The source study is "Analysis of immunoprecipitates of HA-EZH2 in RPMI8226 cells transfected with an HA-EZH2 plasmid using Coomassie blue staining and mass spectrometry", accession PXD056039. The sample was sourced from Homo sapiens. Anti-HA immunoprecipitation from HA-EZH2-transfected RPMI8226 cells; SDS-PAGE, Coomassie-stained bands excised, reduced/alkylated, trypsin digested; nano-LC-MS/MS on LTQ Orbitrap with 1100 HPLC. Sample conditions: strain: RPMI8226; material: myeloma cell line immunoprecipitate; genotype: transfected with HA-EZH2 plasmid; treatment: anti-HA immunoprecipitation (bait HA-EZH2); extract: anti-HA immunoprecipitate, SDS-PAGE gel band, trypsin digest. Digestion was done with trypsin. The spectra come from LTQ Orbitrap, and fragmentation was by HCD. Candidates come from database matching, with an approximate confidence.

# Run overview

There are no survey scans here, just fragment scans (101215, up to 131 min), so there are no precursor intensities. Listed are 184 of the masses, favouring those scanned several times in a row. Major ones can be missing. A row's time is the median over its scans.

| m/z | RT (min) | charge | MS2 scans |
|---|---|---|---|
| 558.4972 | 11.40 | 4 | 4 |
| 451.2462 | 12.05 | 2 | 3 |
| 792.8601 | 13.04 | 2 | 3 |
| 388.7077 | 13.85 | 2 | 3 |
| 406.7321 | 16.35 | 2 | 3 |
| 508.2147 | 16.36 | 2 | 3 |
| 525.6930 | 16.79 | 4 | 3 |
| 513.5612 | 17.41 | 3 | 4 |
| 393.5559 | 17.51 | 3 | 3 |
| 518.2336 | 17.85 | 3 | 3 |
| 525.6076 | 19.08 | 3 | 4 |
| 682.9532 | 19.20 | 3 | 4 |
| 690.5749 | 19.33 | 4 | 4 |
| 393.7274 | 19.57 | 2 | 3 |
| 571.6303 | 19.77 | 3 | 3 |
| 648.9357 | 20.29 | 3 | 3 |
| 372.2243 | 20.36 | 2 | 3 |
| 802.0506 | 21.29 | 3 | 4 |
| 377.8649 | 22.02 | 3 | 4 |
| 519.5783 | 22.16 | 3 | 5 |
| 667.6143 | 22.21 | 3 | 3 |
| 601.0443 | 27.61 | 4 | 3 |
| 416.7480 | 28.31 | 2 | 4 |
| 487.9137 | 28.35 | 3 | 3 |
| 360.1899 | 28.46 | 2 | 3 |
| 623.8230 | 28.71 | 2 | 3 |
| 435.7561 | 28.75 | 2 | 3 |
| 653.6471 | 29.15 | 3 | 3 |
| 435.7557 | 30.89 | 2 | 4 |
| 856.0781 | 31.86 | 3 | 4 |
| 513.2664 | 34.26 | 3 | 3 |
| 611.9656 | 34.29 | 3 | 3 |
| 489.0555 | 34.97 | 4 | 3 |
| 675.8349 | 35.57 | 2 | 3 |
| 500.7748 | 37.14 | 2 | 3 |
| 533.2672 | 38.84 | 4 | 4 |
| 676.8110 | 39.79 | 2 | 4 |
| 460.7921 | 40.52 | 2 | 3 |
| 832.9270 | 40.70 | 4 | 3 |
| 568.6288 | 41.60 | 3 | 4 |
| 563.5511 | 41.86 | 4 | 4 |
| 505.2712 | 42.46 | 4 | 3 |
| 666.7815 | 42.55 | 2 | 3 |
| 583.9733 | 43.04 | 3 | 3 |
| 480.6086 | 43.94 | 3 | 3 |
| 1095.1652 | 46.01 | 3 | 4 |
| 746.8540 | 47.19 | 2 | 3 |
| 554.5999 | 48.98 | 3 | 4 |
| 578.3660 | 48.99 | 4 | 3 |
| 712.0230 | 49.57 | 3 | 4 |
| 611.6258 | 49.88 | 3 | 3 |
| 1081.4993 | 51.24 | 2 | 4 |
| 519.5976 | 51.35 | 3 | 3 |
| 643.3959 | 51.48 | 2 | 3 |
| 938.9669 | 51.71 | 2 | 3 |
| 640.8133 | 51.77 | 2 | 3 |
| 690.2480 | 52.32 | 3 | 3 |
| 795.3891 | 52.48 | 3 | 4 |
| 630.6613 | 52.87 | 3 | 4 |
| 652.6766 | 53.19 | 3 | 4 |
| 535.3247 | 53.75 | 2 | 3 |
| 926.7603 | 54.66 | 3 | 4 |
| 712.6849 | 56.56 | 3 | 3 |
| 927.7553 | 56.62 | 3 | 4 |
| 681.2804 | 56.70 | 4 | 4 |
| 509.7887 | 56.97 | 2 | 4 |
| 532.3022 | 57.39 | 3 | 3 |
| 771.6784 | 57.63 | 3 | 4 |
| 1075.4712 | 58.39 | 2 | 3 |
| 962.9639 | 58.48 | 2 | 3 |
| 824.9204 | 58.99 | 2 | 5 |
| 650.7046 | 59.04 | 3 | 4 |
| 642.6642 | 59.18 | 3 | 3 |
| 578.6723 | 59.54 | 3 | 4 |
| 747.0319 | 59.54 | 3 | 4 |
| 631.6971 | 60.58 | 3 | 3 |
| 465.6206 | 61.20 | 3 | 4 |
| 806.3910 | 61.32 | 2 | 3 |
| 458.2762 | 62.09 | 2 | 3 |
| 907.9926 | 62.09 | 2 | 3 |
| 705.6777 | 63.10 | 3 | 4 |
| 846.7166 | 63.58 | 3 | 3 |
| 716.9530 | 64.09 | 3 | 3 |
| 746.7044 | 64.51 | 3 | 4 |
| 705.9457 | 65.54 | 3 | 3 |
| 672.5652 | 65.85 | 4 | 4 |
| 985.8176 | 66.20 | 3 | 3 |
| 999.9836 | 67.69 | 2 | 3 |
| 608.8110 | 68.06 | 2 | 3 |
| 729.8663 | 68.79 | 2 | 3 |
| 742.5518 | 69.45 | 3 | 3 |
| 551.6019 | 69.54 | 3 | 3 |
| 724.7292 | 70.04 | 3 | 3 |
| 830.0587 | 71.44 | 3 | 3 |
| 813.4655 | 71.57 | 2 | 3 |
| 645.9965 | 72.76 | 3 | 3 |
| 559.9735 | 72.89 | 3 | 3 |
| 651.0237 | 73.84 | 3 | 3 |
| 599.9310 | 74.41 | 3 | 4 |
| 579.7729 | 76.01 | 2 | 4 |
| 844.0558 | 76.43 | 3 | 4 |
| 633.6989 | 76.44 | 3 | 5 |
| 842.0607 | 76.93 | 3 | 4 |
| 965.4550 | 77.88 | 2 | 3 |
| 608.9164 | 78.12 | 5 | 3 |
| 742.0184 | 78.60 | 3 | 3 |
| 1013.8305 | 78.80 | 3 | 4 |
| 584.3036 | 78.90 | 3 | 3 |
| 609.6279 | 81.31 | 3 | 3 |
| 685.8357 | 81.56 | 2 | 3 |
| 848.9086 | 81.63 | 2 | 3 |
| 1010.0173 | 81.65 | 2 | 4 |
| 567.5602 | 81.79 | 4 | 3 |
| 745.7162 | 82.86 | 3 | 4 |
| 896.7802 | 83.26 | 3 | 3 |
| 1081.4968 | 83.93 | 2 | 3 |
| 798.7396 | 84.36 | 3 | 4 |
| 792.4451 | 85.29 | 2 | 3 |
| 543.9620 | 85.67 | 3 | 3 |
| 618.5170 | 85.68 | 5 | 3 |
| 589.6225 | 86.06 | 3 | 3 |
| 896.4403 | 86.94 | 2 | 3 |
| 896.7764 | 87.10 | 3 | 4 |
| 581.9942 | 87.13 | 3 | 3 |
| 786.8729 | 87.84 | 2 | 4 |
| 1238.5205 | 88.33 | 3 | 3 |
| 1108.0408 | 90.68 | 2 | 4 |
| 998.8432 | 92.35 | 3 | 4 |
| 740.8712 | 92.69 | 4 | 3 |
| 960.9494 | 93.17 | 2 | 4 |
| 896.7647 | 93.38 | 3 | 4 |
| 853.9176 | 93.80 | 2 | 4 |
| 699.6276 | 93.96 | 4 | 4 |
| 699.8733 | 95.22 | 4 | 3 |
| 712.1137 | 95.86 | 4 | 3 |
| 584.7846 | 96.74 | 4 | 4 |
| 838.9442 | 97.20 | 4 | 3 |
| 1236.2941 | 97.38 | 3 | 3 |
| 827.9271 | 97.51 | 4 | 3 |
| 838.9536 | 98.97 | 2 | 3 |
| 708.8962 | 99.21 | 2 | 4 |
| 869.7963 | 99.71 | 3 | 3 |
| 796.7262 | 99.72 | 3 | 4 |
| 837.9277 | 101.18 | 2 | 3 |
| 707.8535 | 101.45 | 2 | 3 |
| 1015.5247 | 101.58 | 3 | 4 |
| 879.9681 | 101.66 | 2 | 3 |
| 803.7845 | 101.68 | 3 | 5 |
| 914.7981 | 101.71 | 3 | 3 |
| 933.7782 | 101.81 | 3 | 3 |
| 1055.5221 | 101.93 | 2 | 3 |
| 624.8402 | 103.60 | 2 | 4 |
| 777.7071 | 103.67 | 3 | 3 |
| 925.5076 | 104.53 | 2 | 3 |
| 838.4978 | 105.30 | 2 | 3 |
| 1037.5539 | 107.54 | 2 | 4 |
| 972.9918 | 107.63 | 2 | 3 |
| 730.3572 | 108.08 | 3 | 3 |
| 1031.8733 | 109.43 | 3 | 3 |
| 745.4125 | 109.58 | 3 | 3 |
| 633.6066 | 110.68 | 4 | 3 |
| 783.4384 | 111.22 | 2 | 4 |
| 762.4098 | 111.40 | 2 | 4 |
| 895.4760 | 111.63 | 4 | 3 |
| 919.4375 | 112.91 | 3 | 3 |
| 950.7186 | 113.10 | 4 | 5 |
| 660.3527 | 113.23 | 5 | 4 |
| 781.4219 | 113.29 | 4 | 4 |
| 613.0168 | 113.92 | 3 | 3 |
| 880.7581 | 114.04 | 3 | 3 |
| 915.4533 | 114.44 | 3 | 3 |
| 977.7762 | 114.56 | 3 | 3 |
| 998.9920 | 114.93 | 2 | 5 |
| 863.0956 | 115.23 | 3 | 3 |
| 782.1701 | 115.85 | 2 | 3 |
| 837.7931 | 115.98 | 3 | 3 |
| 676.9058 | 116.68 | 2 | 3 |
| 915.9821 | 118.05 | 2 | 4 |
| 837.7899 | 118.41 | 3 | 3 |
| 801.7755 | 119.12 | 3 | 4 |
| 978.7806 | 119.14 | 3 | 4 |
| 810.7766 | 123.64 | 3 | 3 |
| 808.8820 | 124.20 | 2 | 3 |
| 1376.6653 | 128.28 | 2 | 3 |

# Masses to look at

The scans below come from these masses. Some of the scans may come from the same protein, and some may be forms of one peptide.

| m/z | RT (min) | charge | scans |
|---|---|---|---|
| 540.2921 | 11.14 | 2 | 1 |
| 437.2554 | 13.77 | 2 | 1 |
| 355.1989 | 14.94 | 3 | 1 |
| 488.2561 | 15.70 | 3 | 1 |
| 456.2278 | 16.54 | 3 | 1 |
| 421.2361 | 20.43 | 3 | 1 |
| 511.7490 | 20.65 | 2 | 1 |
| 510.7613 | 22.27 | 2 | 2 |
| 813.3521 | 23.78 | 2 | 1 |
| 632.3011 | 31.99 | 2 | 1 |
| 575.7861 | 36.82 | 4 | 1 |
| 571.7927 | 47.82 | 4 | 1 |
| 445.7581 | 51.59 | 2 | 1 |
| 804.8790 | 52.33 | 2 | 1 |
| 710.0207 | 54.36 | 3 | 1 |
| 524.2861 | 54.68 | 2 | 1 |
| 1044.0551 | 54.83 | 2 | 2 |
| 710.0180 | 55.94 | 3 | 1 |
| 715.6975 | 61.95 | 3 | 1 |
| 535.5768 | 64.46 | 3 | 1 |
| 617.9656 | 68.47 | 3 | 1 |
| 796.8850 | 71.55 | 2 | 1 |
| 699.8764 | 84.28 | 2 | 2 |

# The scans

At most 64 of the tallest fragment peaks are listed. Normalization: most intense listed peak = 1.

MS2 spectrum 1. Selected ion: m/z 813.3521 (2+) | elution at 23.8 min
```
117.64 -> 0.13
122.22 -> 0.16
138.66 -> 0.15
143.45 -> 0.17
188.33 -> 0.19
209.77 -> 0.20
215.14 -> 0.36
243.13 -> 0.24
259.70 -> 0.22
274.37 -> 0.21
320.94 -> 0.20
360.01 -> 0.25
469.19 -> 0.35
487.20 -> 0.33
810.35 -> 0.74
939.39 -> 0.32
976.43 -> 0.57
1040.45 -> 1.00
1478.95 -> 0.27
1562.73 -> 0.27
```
Matches:
1) ELEDVTESAESM(ox)NR (prob. 0.90)
Peak identities:
y7	810.35
y8	939.39
y9	1040.45
b2	243.13
b4	487.20
y9-CH4SO	976.43
b4-H2O	469.19
a2	215.14

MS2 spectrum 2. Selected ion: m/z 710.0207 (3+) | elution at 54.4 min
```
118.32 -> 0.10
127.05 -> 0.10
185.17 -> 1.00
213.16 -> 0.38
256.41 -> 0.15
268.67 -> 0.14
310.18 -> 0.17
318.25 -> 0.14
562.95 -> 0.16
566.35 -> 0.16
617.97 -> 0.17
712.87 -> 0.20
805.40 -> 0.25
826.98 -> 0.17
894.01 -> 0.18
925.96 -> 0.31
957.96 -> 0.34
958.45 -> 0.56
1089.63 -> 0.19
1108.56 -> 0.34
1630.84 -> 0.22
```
Matches:
1) IVASM(ox)WDSLGEEQKQVYK at M+1 (prob. 0.60)
2) anything else (prob. 0.40)
Peak identities:
y2	310.18
y9	1108.56
y13++	805.40
y16++	957.96
b2	213.16
y16-CH4SO++	925.96
a2	185.17
y16++ isotope	958.45

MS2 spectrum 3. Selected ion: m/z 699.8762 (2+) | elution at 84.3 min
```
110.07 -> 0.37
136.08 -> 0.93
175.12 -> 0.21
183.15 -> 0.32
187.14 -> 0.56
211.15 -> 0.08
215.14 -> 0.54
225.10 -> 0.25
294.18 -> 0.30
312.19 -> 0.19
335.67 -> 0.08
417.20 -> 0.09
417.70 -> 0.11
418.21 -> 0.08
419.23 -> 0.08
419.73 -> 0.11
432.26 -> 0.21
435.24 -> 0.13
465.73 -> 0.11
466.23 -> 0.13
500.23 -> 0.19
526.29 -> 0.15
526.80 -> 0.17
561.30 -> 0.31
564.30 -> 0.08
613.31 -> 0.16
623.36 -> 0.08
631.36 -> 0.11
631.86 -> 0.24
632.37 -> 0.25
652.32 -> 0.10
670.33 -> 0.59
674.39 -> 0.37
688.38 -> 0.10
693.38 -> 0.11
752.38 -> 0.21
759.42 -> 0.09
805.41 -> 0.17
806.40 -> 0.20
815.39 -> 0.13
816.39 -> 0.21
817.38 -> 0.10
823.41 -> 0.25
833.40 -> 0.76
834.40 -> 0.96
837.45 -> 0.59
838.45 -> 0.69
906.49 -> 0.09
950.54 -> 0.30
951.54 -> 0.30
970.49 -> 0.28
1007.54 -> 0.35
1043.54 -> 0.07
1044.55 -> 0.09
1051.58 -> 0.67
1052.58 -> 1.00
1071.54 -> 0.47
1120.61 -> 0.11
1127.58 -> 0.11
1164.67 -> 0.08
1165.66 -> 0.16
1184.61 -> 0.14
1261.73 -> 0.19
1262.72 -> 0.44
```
Matches:
1) TLITFAGM(ox)IPYR (prob. 0.99)
Peak identities:
y1	175.12
y3	435.24
y6	752.38
y7	823.41
y8	970.49
y9	1071.54
y10	1184.61
b2	215.14
y3-NH3	418.21
y5-CH4SO	631.36
y6-CH4SO	688.38
y7-CH4SO	759.42
y8-CH4SO	906.49
y9-CH4SO	1007.54
a2	187.14
imm Y	136.08
Probable second peptide in the scan: HSQFIGYPITLYLEKER, charge 3, m/z 698.71; its peaks: b2 225.10, y3 432.26, b4 500.23, y4 561.30, b5 613.31, b6 670.33, y5 674.39, b7 833.40, y6 837.45, y7 950.54, b9 1043.54, y8 1051.58, y9 1164.67, y10 1261.73

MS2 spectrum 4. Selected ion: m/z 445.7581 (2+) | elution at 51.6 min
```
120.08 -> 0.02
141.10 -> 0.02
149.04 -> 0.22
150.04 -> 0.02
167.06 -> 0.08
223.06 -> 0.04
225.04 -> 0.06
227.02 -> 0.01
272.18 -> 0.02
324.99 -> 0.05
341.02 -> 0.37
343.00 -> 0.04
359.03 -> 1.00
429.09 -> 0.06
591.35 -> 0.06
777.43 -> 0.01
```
Matches:
1) LWTLTTR (prob. 0.90)
Peak identities:
y5	591.35
y6	777.43
a2	272.18

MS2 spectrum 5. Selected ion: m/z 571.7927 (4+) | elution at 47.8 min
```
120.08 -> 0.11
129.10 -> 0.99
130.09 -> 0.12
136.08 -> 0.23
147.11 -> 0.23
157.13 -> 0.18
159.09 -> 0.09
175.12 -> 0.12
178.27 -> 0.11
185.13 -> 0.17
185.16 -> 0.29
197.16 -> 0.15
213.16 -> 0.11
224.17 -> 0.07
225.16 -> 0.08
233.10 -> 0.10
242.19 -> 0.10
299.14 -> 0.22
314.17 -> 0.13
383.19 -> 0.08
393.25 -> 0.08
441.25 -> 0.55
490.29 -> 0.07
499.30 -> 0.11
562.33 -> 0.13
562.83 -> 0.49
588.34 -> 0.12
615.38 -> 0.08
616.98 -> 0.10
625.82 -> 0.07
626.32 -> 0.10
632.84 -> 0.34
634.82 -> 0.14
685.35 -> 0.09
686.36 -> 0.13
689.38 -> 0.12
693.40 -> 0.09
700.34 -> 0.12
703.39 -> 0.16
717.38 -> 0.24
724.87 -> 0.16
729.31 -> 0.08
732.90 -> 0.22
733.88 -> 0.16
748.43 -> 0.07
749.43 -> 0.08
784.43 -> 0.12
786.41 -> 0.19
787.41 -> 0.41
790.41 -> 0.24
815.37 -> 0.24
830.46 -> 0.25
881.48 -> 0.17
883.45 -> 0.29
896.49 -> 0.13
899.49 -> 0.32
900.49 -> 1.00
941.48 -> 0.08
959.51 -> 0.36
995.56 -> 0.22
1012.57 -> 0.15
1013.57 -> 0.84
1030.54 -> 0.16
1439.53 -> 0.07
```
Matches:
1) IVASM(ox)WDSLGEEQKQVYKR at M+1 (prob. 0.90)
Peak identities:
y1	175.12
y5	693.40
y10++	632.84
y11++	689.38
y12++	732.90
y13++	790.41
y14++	883.45
b2	213.16
a2	185.16
imm Y	136.08
imm W	159.09

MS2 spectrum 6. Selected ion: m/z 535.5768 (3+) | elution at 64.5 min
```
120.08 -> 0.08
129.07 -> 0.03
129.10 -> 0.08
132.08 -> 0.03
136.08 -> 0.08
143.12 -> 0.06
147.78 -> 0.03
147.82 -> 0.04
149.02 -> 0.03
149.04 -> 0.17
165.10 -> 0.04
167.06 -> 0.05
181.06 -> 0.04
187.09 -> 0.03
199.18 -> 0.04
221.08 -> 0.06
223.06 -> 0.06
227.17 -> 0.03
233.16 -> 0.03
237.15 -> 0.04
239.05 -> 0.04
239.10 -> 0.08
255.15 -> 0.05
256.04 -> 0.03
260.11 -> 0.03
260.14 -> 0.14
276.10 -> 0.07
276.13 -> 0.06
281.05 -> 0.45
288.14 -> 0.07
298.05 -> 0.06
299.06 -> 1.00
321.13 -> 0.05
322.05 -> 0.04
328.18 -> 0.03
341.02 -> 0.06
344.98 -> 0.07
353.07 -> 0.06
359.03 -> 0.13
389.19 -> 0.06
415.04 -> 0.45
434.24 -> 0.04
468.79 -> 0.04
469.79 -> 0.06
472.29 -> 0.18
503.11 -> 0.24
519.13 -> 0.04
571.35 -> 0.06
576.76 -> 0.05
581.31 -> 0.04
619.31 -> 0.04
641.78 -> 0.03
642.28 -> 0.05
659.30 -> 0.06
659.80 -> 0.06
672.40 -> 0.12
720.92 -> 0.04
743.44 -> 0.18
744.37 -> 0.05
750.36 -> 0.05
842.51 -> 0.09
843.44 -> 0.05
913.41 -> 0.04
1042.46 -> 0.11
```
Matches:
1) TWFQEYMNSKDR (prob. 0.90)
Peak identities:
y5	619.31
y6	750.36
y7	913.41
y8	1042.46
y10++	659.30
b2	288.14
y9-H2O++	576.76
a2	260.14
imm F	120.08
imm Y	136.08
y10++ isotope	659.80

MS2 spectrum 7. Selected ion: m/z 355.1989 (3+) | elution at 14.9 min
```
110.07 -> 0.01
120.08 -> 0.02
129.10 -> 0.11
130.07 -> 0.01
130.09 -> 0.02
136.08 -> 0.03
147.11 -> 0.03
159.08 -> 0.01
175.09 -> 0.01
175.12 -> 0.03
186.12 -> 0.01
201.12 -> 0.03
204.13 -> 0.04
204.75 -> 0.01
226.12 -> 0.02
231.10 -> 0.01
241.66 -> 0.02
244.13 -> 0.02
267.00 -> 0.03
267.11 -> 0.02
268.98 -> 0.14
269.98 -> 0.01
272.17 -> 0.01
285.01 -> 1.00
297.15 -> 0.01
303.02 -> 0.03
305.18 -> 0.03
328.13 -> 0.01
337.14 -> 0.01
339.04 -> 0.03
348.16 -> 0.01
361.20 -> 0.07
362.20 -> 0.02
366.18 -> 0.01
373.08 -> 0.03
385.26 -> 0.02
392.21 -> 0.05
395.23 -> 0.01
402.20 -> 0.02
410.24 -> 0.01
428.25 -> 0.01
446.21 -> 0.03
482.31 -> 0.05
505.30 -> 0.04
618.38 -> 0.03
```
Matches:
1) MADKILSTGK (prob. 0.90)
Peak identities:
y1	147.11
y2	204.13
y3	305.18
y4	392.21
y5	505.30
y6	618.38
y1-H2O	129.10
y1-NH3	130.09
y2-H2O	186.12
a2	175.09

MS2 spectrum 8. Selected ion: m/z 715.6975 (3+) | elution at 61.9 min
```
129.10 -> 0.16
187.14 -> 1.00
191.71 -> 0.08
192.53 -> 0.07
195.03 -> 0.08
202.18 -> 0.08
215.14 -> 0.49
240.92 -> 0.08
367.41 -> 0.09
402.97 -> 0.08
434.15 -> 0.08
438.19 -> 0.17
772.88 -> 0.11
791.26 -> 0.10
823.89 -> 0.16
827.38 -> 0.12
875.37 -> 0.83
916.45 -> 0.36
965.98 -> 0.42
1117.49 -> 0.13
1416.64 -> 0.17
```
Matches:
1) TLVSVTKEGLELPEDEEEK (prob. 0.90)
Peak identities:
y7	875.37
y7++	438.19
y9	1117.49
y12	1416.64
y16++	916.45
y17++	965.98
b2	215.14
y1-H2O	129.10
a2	187.14

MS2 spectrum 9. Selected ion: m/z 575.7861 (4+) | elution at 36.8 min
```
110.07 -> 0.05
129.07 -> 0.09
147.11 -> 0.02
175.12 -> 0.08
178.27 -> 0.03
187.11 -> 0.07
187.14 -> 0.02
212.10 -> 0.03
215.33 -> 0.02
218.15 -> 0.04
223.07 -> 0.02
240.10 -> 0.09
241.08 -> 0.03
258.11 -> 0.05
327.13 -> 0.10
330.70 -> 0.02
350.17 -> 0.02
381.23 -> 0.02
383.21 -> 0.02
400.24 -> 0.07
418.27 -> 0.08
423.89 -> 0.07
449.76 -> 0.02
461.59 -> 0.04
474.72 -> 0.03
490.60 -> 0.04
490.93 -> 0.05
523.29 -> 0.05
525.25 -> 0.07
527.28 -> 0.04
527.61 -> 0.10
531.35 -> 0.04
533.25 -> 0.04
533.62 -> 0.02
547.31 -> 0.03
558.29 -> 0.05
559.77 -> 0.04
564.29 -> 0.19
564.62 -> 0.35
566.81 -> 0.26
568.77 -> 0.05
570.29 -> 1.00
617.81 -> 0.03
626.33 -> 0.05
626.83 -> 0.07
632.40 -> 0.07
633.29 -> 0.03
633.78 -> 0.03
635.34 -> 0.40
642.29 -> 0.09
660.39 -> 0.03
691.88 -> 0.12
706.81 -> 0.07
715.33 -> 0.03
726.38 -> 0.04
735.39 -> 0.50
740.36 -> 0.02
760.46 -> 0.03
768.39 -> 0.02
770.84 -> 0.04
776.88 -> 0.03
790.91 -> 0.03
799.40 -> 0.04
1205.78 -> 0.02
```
Matches:
1) EDDRVAIHEAM(ox)EQQTISIAK (prob. 0.90)
Peak identities:
y1	147.11
y2	218.15
y4	418.27
y5	531.35
y6	632.40
y7	760.46
b9++	533.25
b10++	568.77
b11++	642.29
b12++	706.81
b13++	770.84
b10-H2O++	559.77
b11-H2O++	633.29
b11-NH3++	633.78
imm H	110.07

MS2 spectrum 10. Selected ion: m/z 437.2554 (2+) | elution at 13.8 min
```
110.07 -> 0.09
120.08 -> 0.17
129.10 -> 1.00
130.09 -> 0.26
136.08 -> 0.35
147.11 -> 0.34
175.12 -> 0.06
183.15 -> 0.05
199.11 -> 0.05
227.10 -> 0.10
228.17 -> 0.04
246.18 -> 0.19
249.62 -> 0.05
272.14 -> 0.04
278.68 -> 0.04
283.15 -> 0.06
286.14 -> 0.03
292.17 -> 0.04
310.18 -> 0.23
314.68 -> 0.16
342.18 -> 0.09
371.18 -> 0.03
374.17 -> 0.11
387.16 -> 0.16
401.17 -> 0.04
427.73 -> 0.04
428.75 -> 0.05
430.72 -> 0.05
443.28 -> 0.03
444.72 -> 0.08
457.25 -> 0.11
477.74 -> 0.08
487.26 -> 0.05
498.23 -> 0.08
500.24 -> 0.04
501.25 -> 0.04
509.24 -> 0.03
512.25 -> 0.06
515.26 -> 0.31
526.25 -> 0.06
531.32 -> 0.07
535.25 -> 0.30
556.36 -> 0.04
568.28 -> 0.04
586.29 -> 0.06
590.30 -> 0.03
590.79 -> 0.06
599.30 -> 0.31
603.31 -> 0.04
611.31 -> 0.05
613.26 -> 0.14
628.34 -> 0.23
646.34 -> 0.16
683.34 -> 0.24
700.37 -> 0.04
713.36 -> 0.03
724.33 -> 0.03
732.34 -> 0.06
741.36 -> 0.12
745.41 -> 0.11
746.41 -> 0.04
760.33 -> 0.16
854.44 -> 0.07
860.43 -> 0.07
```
Matches:
1) KVDLGDVK (prob. 0.99)
Peak identities:
y1	147.11
y2	246.18
y5	531.32
y6	646.34
y7	745.41
b2	228.17
y1-H2O	129.10
y1-NH3	130.09
b6-NH3	611.31
precursor-NH3++	428.75
internal DLG	286.14
internal DLGD	401.17

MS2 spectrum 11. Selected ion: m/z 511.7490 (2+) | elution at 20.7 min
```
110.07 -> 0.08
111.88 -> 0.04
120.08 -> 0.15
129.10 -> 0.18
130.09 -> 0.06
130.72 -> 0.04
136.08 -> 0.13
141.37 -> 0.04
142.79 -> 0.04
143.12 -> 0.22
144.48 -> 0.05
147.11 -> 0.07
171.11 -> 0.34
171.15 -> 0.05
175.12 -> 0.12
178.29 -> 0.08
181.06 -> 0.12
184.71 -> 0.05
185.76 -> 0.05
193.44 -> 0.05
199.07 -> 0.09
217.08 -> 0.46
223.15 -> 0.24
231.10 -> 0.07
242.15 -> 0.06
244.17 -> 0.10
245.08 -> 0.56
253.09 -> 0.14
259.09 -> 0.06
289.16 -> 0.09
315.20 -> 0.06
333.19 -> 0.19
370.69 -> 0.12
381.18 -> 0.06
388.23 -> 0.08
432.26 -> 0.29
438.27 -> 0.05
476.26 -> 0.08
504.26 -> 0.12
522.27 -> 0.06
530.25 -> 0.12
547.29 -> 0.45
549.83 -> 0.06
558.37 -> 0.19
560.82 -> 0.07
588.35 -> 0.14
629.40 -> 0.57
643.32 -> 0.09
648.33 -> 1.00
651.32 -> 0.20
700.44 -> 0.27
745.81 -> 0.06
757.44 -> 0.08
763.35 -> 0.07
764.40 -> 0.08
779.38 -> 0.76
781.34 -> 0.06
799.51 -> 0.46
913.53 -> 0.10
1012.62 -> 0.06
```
Matches:
1) EEIFSQNR (prob. 0.70)
2) anything else (prob. 0.30)
Peak identities:
y1	175.12
y2	289.16
y4	504.26
y5	651.32
y6	764.40
b2	259.09
a2	231.10
imm F	120.08
Probable second peptide in the scan: DEMTDVTGR, charge 2, m/z 512.22; its peaks: b2 245.08, y3 333.19, y4 432.26, y5 547.29, y6 648.33, y7 779.38

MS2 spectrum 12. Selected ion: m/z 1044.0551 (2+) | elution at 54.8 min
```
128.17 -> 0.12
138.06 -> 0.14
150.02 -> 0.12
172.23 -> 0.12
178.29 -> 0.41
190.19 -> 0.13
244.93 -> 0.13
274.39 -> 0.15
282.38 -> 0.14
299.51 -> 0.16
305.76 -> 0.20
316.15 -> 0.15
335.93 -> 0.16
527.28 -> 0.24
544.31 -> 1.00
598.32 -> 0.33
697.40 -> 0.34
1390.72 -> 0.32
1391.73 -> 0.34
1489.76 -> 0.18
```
Matches:
1) AELAAAAVGSSTTSINVPAAASK (prob. 0.60)
2) anything else (prob. 0.40)
Peak identities:
y6	544.31
y15	1390.72
b6	527.28
b7	598.32
b8	697.40

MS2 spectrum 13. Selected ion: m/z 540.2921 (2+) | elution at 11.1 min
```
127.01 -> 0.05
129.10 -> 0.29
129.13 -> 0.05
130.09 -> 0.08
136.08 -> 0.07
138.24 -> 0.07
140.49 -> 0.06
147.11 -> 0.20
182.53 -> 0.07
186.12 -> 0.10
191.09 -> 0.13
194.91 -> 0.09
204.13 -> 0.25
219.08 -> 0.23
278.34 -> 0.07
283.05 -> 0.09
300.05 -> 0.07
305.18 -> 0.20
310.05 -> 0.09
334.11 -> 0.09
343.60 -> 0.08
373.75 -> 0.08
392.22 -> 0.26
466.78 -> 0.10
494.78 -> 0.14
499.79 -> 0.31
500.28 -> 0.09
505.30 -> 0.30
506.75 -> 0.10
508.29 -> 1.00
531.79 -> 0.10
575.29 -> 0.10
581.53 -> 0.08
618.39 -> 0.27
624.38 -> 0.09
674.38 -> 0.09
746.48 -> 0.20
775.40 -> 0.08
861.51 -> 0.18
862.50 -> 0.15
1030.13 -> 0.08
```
Against scan 7, this peptide measures about 15.99 Da heavier. The peaks in common include that scan's y1, y2, y3, y4, y5 and y6.
Matches:
1) M(ox)ADKILSTGK (prob. 0.99)
Peak identities:
y1	147.11
y2	204.13
y3	305.18
y4	392.22
y5	505.30
y6	618.39
y7	746.48
y7++	373.75
y8	861.51
y9++	466.78
b2	219.08
b3	334.11
b5	575.29
b7	775.40
y1-H2O	129.10
y1-NH3	130.09
y2-H2O	186.12
b6-CH4SO	624.38
a2	191.09
precursor-CH4SO++	508.29
precursor-NH3++	531.79

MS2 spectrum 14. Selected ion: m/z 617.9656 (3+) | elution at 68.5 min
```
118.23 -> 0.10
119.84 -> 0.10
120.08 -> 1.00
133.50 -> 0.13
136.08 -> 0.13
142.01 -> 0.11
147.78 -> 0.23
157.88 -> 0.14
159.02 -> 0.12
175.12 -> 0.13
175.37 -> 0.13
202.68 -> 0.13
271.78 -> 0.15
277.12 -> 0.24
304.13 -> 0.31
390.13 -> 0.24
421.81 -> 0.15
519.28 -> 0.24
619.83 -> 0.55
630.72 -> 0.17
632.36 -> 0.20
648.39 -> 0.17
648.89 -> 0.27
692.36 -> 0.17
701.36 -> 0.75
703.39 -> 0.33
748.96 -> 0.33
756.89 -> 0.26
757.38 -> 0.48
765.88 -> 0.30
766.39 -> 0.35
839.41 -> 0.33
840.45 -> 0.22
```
Matches:
1) SSFEYGQVNHALAAAMR (prob. 0.99)
Peak identities:
y1	175.12
y5	519.28
y6	632.36
y7	703.39
y8	840.45
y12++	619.83
y13++	701.36
y14++	765.88
y15++	839.41
y14-NH3++	757.38
b3-H2O	304.13
internal FE	277.12
imm F	120.08
imm Y	136.08

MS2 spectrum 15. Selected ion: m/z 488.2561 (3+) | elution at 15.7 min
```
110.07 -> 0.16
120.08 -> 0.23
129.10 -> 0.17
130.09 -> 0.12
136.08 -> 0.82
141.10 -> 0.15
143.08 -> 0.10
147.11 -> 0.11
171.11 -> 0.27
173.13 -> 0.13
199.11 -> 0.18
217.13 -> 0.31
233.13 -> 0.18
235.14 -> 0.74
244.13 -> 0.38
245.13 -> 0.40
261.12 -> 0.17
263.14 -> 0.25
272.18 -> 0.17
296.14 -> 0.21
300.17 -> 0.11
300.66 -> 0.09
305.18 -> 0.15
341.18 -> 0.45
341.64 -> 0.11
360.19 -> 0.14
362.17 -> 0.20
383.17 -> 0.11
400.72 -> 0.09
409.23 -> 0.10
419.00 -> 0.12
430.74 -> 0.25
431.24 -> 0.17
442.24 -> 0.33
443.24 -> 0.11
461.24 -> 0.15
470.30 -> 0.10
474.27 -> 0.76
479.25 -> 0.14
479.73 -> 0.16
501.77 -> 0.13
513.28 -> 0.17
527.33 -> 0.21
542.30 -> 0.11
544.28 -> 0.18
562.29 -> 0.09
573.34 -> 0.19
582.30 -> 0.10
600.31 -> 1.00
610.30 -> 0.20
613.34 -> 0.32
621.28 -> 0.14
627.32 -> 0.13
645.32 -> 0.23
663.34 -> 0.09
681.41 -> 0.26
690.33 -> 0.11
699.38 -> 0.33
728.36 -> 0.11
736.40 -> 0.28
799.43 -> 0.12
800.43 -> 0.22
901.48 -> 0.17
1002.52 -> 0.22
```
Matches:
1) TPYVTTTVSAHSAK (prob. 0.99)
Peak identities:
y1	147.11
y3	305.18
y4	442.24
y5	513.28
y6	600.31
y6++	300.66
y7	699.38
y8	800.43
y8++	400.72
y9	901.48
y10	1002.52
y10++	501.77
b2	199.11
b3	362.17
b4	461.24
b5	562.29
b6	663.34
y1-H2O	129.10
y1-NH3	130.09
y6-H2O	582.30
b5-H2O	544.28
b6-H2O	645.32
a2	171.11
internal PY-CO	233.13
internal YV-CO	235.14
internal PY	261.12
internal YV	263.14
internal SAH	296.14
internal PYV	360.19
internal SAHS	383.17
imm H	110.07
imm Y	136.08

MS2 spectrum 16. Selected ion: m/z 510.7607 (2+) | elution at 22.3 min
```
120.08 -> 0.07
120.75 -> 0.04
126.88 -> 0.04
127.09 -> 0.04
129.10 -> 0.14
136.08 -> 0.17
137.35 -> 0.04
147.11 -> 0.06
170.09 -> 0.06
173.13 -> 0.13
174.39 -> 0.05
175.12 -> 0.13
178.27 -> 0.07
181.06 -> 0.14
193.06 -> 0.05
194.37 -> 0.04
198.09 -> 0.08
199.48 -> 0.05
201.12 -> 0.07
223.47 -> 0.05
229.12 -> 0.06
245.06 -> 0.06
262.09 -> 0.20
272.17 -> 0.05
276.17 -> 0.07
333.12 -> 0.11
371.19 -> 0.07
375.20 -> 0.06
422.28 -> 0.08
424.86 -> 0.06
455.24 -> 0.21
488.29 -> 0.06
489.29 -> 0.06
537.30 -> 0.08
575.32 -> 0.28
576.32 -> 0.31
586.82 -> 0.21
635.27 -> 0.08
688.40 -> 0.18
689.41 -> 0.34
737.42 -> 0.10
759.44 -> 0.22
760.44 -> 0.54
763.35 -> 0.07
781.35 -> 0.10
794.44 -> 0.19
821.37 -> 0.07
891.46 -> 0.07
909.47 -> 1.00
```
Matches:
1) NM(ox)ALSIAER (prob. 0.99)
Peak identities:
y1	175.12
y3	375.20
y4	488.29
y5	575.32
y6	688.40
y7	759.44
b2	262.09
b3	333.12
b2-CH4SO	198.09
b2-NH3	245.06

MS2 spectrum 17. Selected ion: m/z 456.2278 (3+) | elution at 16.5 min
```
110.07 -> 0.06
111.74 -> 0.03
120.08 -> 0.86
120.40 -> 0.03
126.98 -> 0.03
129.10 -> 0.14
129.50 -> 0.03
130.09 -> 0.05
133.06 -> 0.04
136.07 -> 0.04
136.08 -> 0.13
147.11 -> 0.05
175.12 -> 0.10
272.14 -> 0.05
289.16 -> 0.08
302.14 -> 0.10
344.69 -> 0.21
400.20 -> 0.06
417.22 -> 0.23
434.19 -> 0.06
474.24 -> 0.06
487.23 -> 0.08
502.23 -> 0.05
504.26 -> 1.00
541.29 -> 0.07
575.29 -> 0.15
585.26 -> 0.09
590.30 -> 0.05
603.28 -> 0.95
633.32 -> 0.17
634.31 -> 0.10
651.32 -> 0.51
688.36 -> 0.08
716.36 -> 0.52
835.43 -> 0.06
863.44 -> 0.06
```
Matches:
1) TSREEIFSQNR (prob. 0.99)
Peak identities:
y1	175.12
y2	289.16
y3	417.22
y4	504.26
y5	651.32
y10++	633.32
b4	474.24
b5	603.28
b5++	302.14
b6	716.36
y2-NH3	272.14
y3-NH3	400.20
y4-NH3	487.23
b5-H2O	585.26
a5	575.29
a6	688.36
internal SREE	502.23
imm F	120.08

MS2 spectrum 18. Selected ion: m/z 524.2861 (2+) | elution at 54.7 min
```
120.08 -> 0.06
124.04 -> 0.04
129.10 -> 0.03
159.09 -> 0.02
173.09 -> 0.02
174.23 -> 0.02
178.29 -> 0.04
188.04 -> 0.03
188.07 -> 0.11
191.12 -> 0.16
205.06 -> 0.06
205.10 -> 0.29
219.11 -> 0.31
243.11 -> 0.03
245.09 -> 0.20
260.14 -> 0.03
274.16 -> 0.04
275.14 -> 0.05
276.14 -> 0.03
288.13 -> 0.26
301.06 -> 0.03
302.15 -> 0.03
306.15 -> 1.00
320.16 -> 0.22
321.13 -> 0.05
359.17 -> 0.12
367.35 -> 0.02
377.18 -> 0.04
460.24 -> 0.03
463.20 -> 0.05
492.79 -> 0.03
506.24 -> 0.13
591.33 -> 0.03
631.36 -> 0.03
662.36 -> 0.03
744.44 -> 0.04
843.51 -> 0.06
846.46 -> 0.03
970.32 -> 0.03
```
Matches:
1) GM(ox)VILQWGK (prob. 0.90)
Peak identities:
y5	631.36
y6	744.44
y7	843.51
b2	205.06
y1-H2O	129.10
a3	276.14
imm W	159.09

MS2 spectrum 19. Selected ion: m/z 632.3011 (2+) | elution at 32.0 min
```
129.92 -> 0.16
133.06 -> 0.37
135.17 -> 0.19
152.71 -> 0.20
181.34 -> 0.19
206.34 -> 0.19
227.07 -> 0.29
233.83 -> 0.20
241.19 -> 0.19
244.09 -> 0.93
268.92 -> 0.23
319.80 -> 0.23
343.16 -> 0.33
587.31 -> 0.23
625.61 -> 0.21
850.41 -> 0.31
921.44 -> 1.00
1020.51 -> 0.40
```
Matches:
1) DQVANS(fo)AFVER (prob. 0.35)
2) anything else (prob. 0.65)
Peak identities:
y7	850.41
y8	921.44
y9	1020.51
b2	244.09
b3	343.16
b2-NH3	227.07

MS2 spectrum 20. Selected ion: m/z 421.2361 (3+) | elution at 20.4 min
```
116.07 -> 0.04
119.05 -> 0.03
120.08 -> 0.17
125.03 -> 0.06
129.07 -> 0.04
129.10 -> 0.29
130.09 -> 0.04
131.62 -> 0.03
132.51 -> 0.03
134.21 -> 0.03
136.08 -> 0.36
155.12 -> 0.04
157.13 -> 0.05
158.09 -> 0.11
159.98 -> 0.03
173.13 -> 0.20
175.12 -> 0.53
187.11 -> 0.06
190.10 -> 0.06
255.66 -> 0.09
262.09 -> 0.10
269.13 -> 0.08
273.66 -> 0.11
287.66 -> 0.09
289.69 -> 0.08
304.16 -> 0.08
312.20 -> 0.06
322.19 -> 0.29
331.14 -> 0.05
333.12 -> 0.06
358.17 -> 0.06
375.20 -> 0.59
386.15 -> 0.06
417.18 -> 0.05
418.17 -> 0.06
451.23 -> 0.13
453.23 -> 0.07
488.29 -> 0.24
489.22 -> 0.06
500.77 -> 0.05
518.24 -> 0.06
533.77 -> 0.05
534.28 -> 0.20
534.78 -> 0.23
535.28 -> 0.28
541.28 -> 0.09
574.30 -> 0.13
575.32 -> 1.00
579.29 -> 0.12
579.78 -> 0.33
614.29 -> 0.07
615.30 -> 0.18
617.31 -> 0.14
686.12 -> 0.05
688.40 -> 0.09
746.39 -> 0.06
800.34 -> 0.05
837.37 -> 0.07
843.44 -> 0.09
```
Compared with scan 16, the neutral mass is about 241.18 Da heavier. The peaks in common include scan 16's y1, y3, y4, y5 and y6. Moved by the same mass: scan 16's b3 to 574.30 (b5 here).
Matches:
1) LKNM(ox)ALSIAER (prob. 0.99)
Peak identities:
y1	175.12
y2	304.16
y3	375.20
y4	488.29
y5	575.32
y6	688.40
b5	574.30
b5++	287.66
y1-NH3	158.09
y3-NH3	358.17
internal NM(ox)	262.09
internal NM(ox)A	333.12

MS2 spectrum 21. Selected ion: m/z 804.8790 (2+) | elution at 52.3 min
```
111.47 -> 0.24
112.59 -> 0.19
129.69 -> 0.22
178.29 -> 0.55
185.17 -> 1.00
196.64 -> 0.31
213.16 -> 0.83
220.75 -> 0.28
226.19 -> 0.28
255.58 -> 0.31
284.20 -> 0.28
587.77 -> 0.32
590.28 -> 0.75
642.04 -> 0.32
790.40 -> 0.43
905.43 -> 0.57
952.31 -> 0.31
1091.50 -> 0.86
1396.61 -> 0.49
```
Matches:
1) IVASM(ox)WDSLGEEQK (prob. 0.90)
Peak identities:
y5	590.28
y7	790.40
y8	905.43
y9	1091.50
y12	1396.61
b2	213.16
b3	284.20
a2	185.17

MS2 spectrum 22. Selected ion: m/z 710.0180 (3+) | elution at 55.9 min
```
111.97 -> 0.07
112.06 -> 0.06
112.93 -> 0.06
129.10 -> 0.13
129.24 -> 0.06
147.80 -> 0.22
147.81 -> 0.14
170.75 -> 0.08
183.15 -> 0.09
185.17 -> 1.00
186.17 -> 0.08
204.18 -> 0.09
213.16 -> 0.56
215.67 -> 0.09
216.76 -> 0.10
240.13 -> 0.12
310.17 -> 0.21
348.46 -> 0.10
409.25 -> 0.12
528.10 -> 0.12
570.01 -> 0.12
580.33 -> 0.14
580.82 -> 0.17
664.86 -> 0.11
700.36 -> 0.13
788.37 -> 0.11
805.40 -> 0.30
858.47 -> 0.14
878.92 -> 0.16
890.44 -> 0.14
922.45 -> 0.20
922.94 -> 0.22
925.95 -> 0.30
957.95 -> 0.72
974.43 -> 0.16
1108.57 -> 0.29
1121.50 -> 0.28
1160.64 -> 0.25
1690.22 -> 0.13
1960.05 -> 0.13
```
Matches:
1) IVASM(ox)WDSLGEEQKQVYK at M+1 (prob. 0.90)
Peak identities:
y2	310.17
y3	409.25
y9	1108.57
y13++	805.40
y14++	878.92
y16++	957.95
b2	213.16
y1-H2O	129.10
y16-CH4SO++	925.95
a2	185.17
a2 isotope	186.17

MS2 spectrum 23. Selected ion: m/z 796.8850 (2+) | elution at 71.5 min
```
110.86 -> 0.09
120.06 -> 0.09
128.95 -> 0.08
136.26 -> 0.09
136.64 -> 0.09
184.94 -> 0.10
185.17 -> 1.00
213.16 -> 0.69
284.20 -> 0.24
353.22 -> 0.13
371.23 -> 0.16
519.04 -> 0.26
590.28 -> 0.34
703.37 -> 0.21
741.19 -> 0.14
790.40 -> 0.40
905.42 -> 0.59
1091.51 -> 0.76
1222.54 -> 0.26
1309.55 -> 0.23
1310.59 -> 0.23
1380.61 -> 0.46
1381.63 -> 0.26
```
Compared with scan 21, the neutral mass is about 15.99 Da lighter. Shared peaks include that scan's b2, b3, y5, y7, y8 and y9. Shifted by that mass: scan 21's y12 to 1380.61.
Matches:
1) IVASMWDSLGEEQK (prob. 0.99)
Peak identities:
y5	590.28
y6	703.37
y7	790.40
y8	905.42
y9	1091.51
y10	1222.54
y11	1309.55
y12	1380.61
b2	213.16
b3	284.20
b4	371.23
b4-H2O	353.22
a2	185.17

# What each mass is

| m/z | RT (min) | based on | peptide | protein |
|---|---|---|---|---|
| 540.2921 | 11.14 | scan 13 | M(ox)ADKILSTGK | TUBGCP2 |
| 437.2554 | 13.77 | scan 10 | KVDLGDVK | FBXO30 |
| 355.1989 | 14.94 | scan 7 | MADKILSTGK | TUBGCP2 |
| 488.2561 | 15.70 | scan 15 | TPYVTTTVSAHSAK | TUBGCP2 |
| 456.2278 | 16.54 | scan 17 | TSREEIFSQNR | MYH14 |
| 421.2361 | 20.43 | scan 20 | LKNM(ox)ALSIAER | NUP93 |
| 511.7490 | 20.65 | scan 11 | EEIFSQNR (uncertain) | MYH14, if the peptide is right |
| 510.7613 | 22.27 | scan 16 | NM(ox)ALSIAER | NUP93 |
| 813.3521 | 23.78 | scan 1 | ELEDVTESAESM(ox)NR | MYH14 |
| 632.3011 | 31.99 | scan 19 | DQVANS(fo)AFVER (only a guess) | HSP90AA1, if the peptide is right |
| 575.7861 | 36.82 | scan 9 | EDDRVAIHEAM(ox)EQQTISIAK | MCM5 |
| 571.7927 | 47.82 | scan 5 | IVASM(ox)WDSLGEEQKQVYKR at M+1 | TOX4 (or a close relative) |
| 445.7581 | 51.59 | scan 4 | LWTLTTR | LARS2 |
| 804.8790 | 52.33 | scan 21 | IVASM(ox)WDSLGEEQK | TOX4 (or a close relative) |
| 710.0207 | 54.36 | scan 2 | IVASM(ox)WDSLGEEQKQVYK at M+1 (uncertain) | TOX4 (or a close relative), if the peptide is right |
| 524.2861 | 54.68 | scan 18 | GM(ox)VILQWGK | FBXO30 |
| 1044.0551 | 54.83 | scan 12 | AELAAAAVGSSTTSINVPAAASK (uncertain) | TUBGCP2, if the peptide is right |
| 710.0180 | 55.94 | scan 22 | IVASM(ox)WDSLGEEQKQVYK at M+1 | TOX4 (or a close relative) |
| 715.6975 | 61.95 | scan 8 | TLVSVTKEGLELPEDEEEK | HSP90AA1 |
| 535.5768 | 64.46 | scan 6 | TWFQEYMNSKDR | NUP93 |
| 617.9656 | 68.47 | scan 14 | SSFEYGQVNHALAAAMR | TUBGCP2 |
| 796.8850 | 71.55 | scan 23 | IVASMWDSLGEEQK | TOX4 (or a close relative) |
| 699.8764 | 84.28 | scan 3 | TLITFAGM(ox)IPYR | NUP93 |

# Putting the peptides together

- Scans 1 and 17: 2 peptides of Myosin-14 (MYH14, Q7Z406). These scans cover residues 1683-1693 and 1923-1936 of its 1995 residues. Scan 11 may belong here too.
- Scans 3, 6, 16 and 20: 4 peptides of Nuclear pore complex protein Nup93 (NUP93, Q8N1F7). These scans cover residues 350-361, 663-673 and 791-802 of its 819 residues.
- Scans 5, 21, 22 and 23: 3 peptides of TOX high mobility group box family member 4 (TOX4, O94842). These scans cover residues 256-274 of its 621 residues. Each could also come from a close relative. Scan 2 may belong here too.
- Scans 7, 13, 14 and 15: 3 peptides of Gamma-tubulin complex component 2 (TUBGCP2, Q9BSJ2). These scans cover residues 37-50, 281-297 and 446-455 of its 902 residues. Scan 12 may belong here too.
- Scans 10 and 18: 2 peptides of F-box only protein 30 (FBXO30, Q8TB52). These scans cover residues 369-376 and 655-663 of its 745 residues.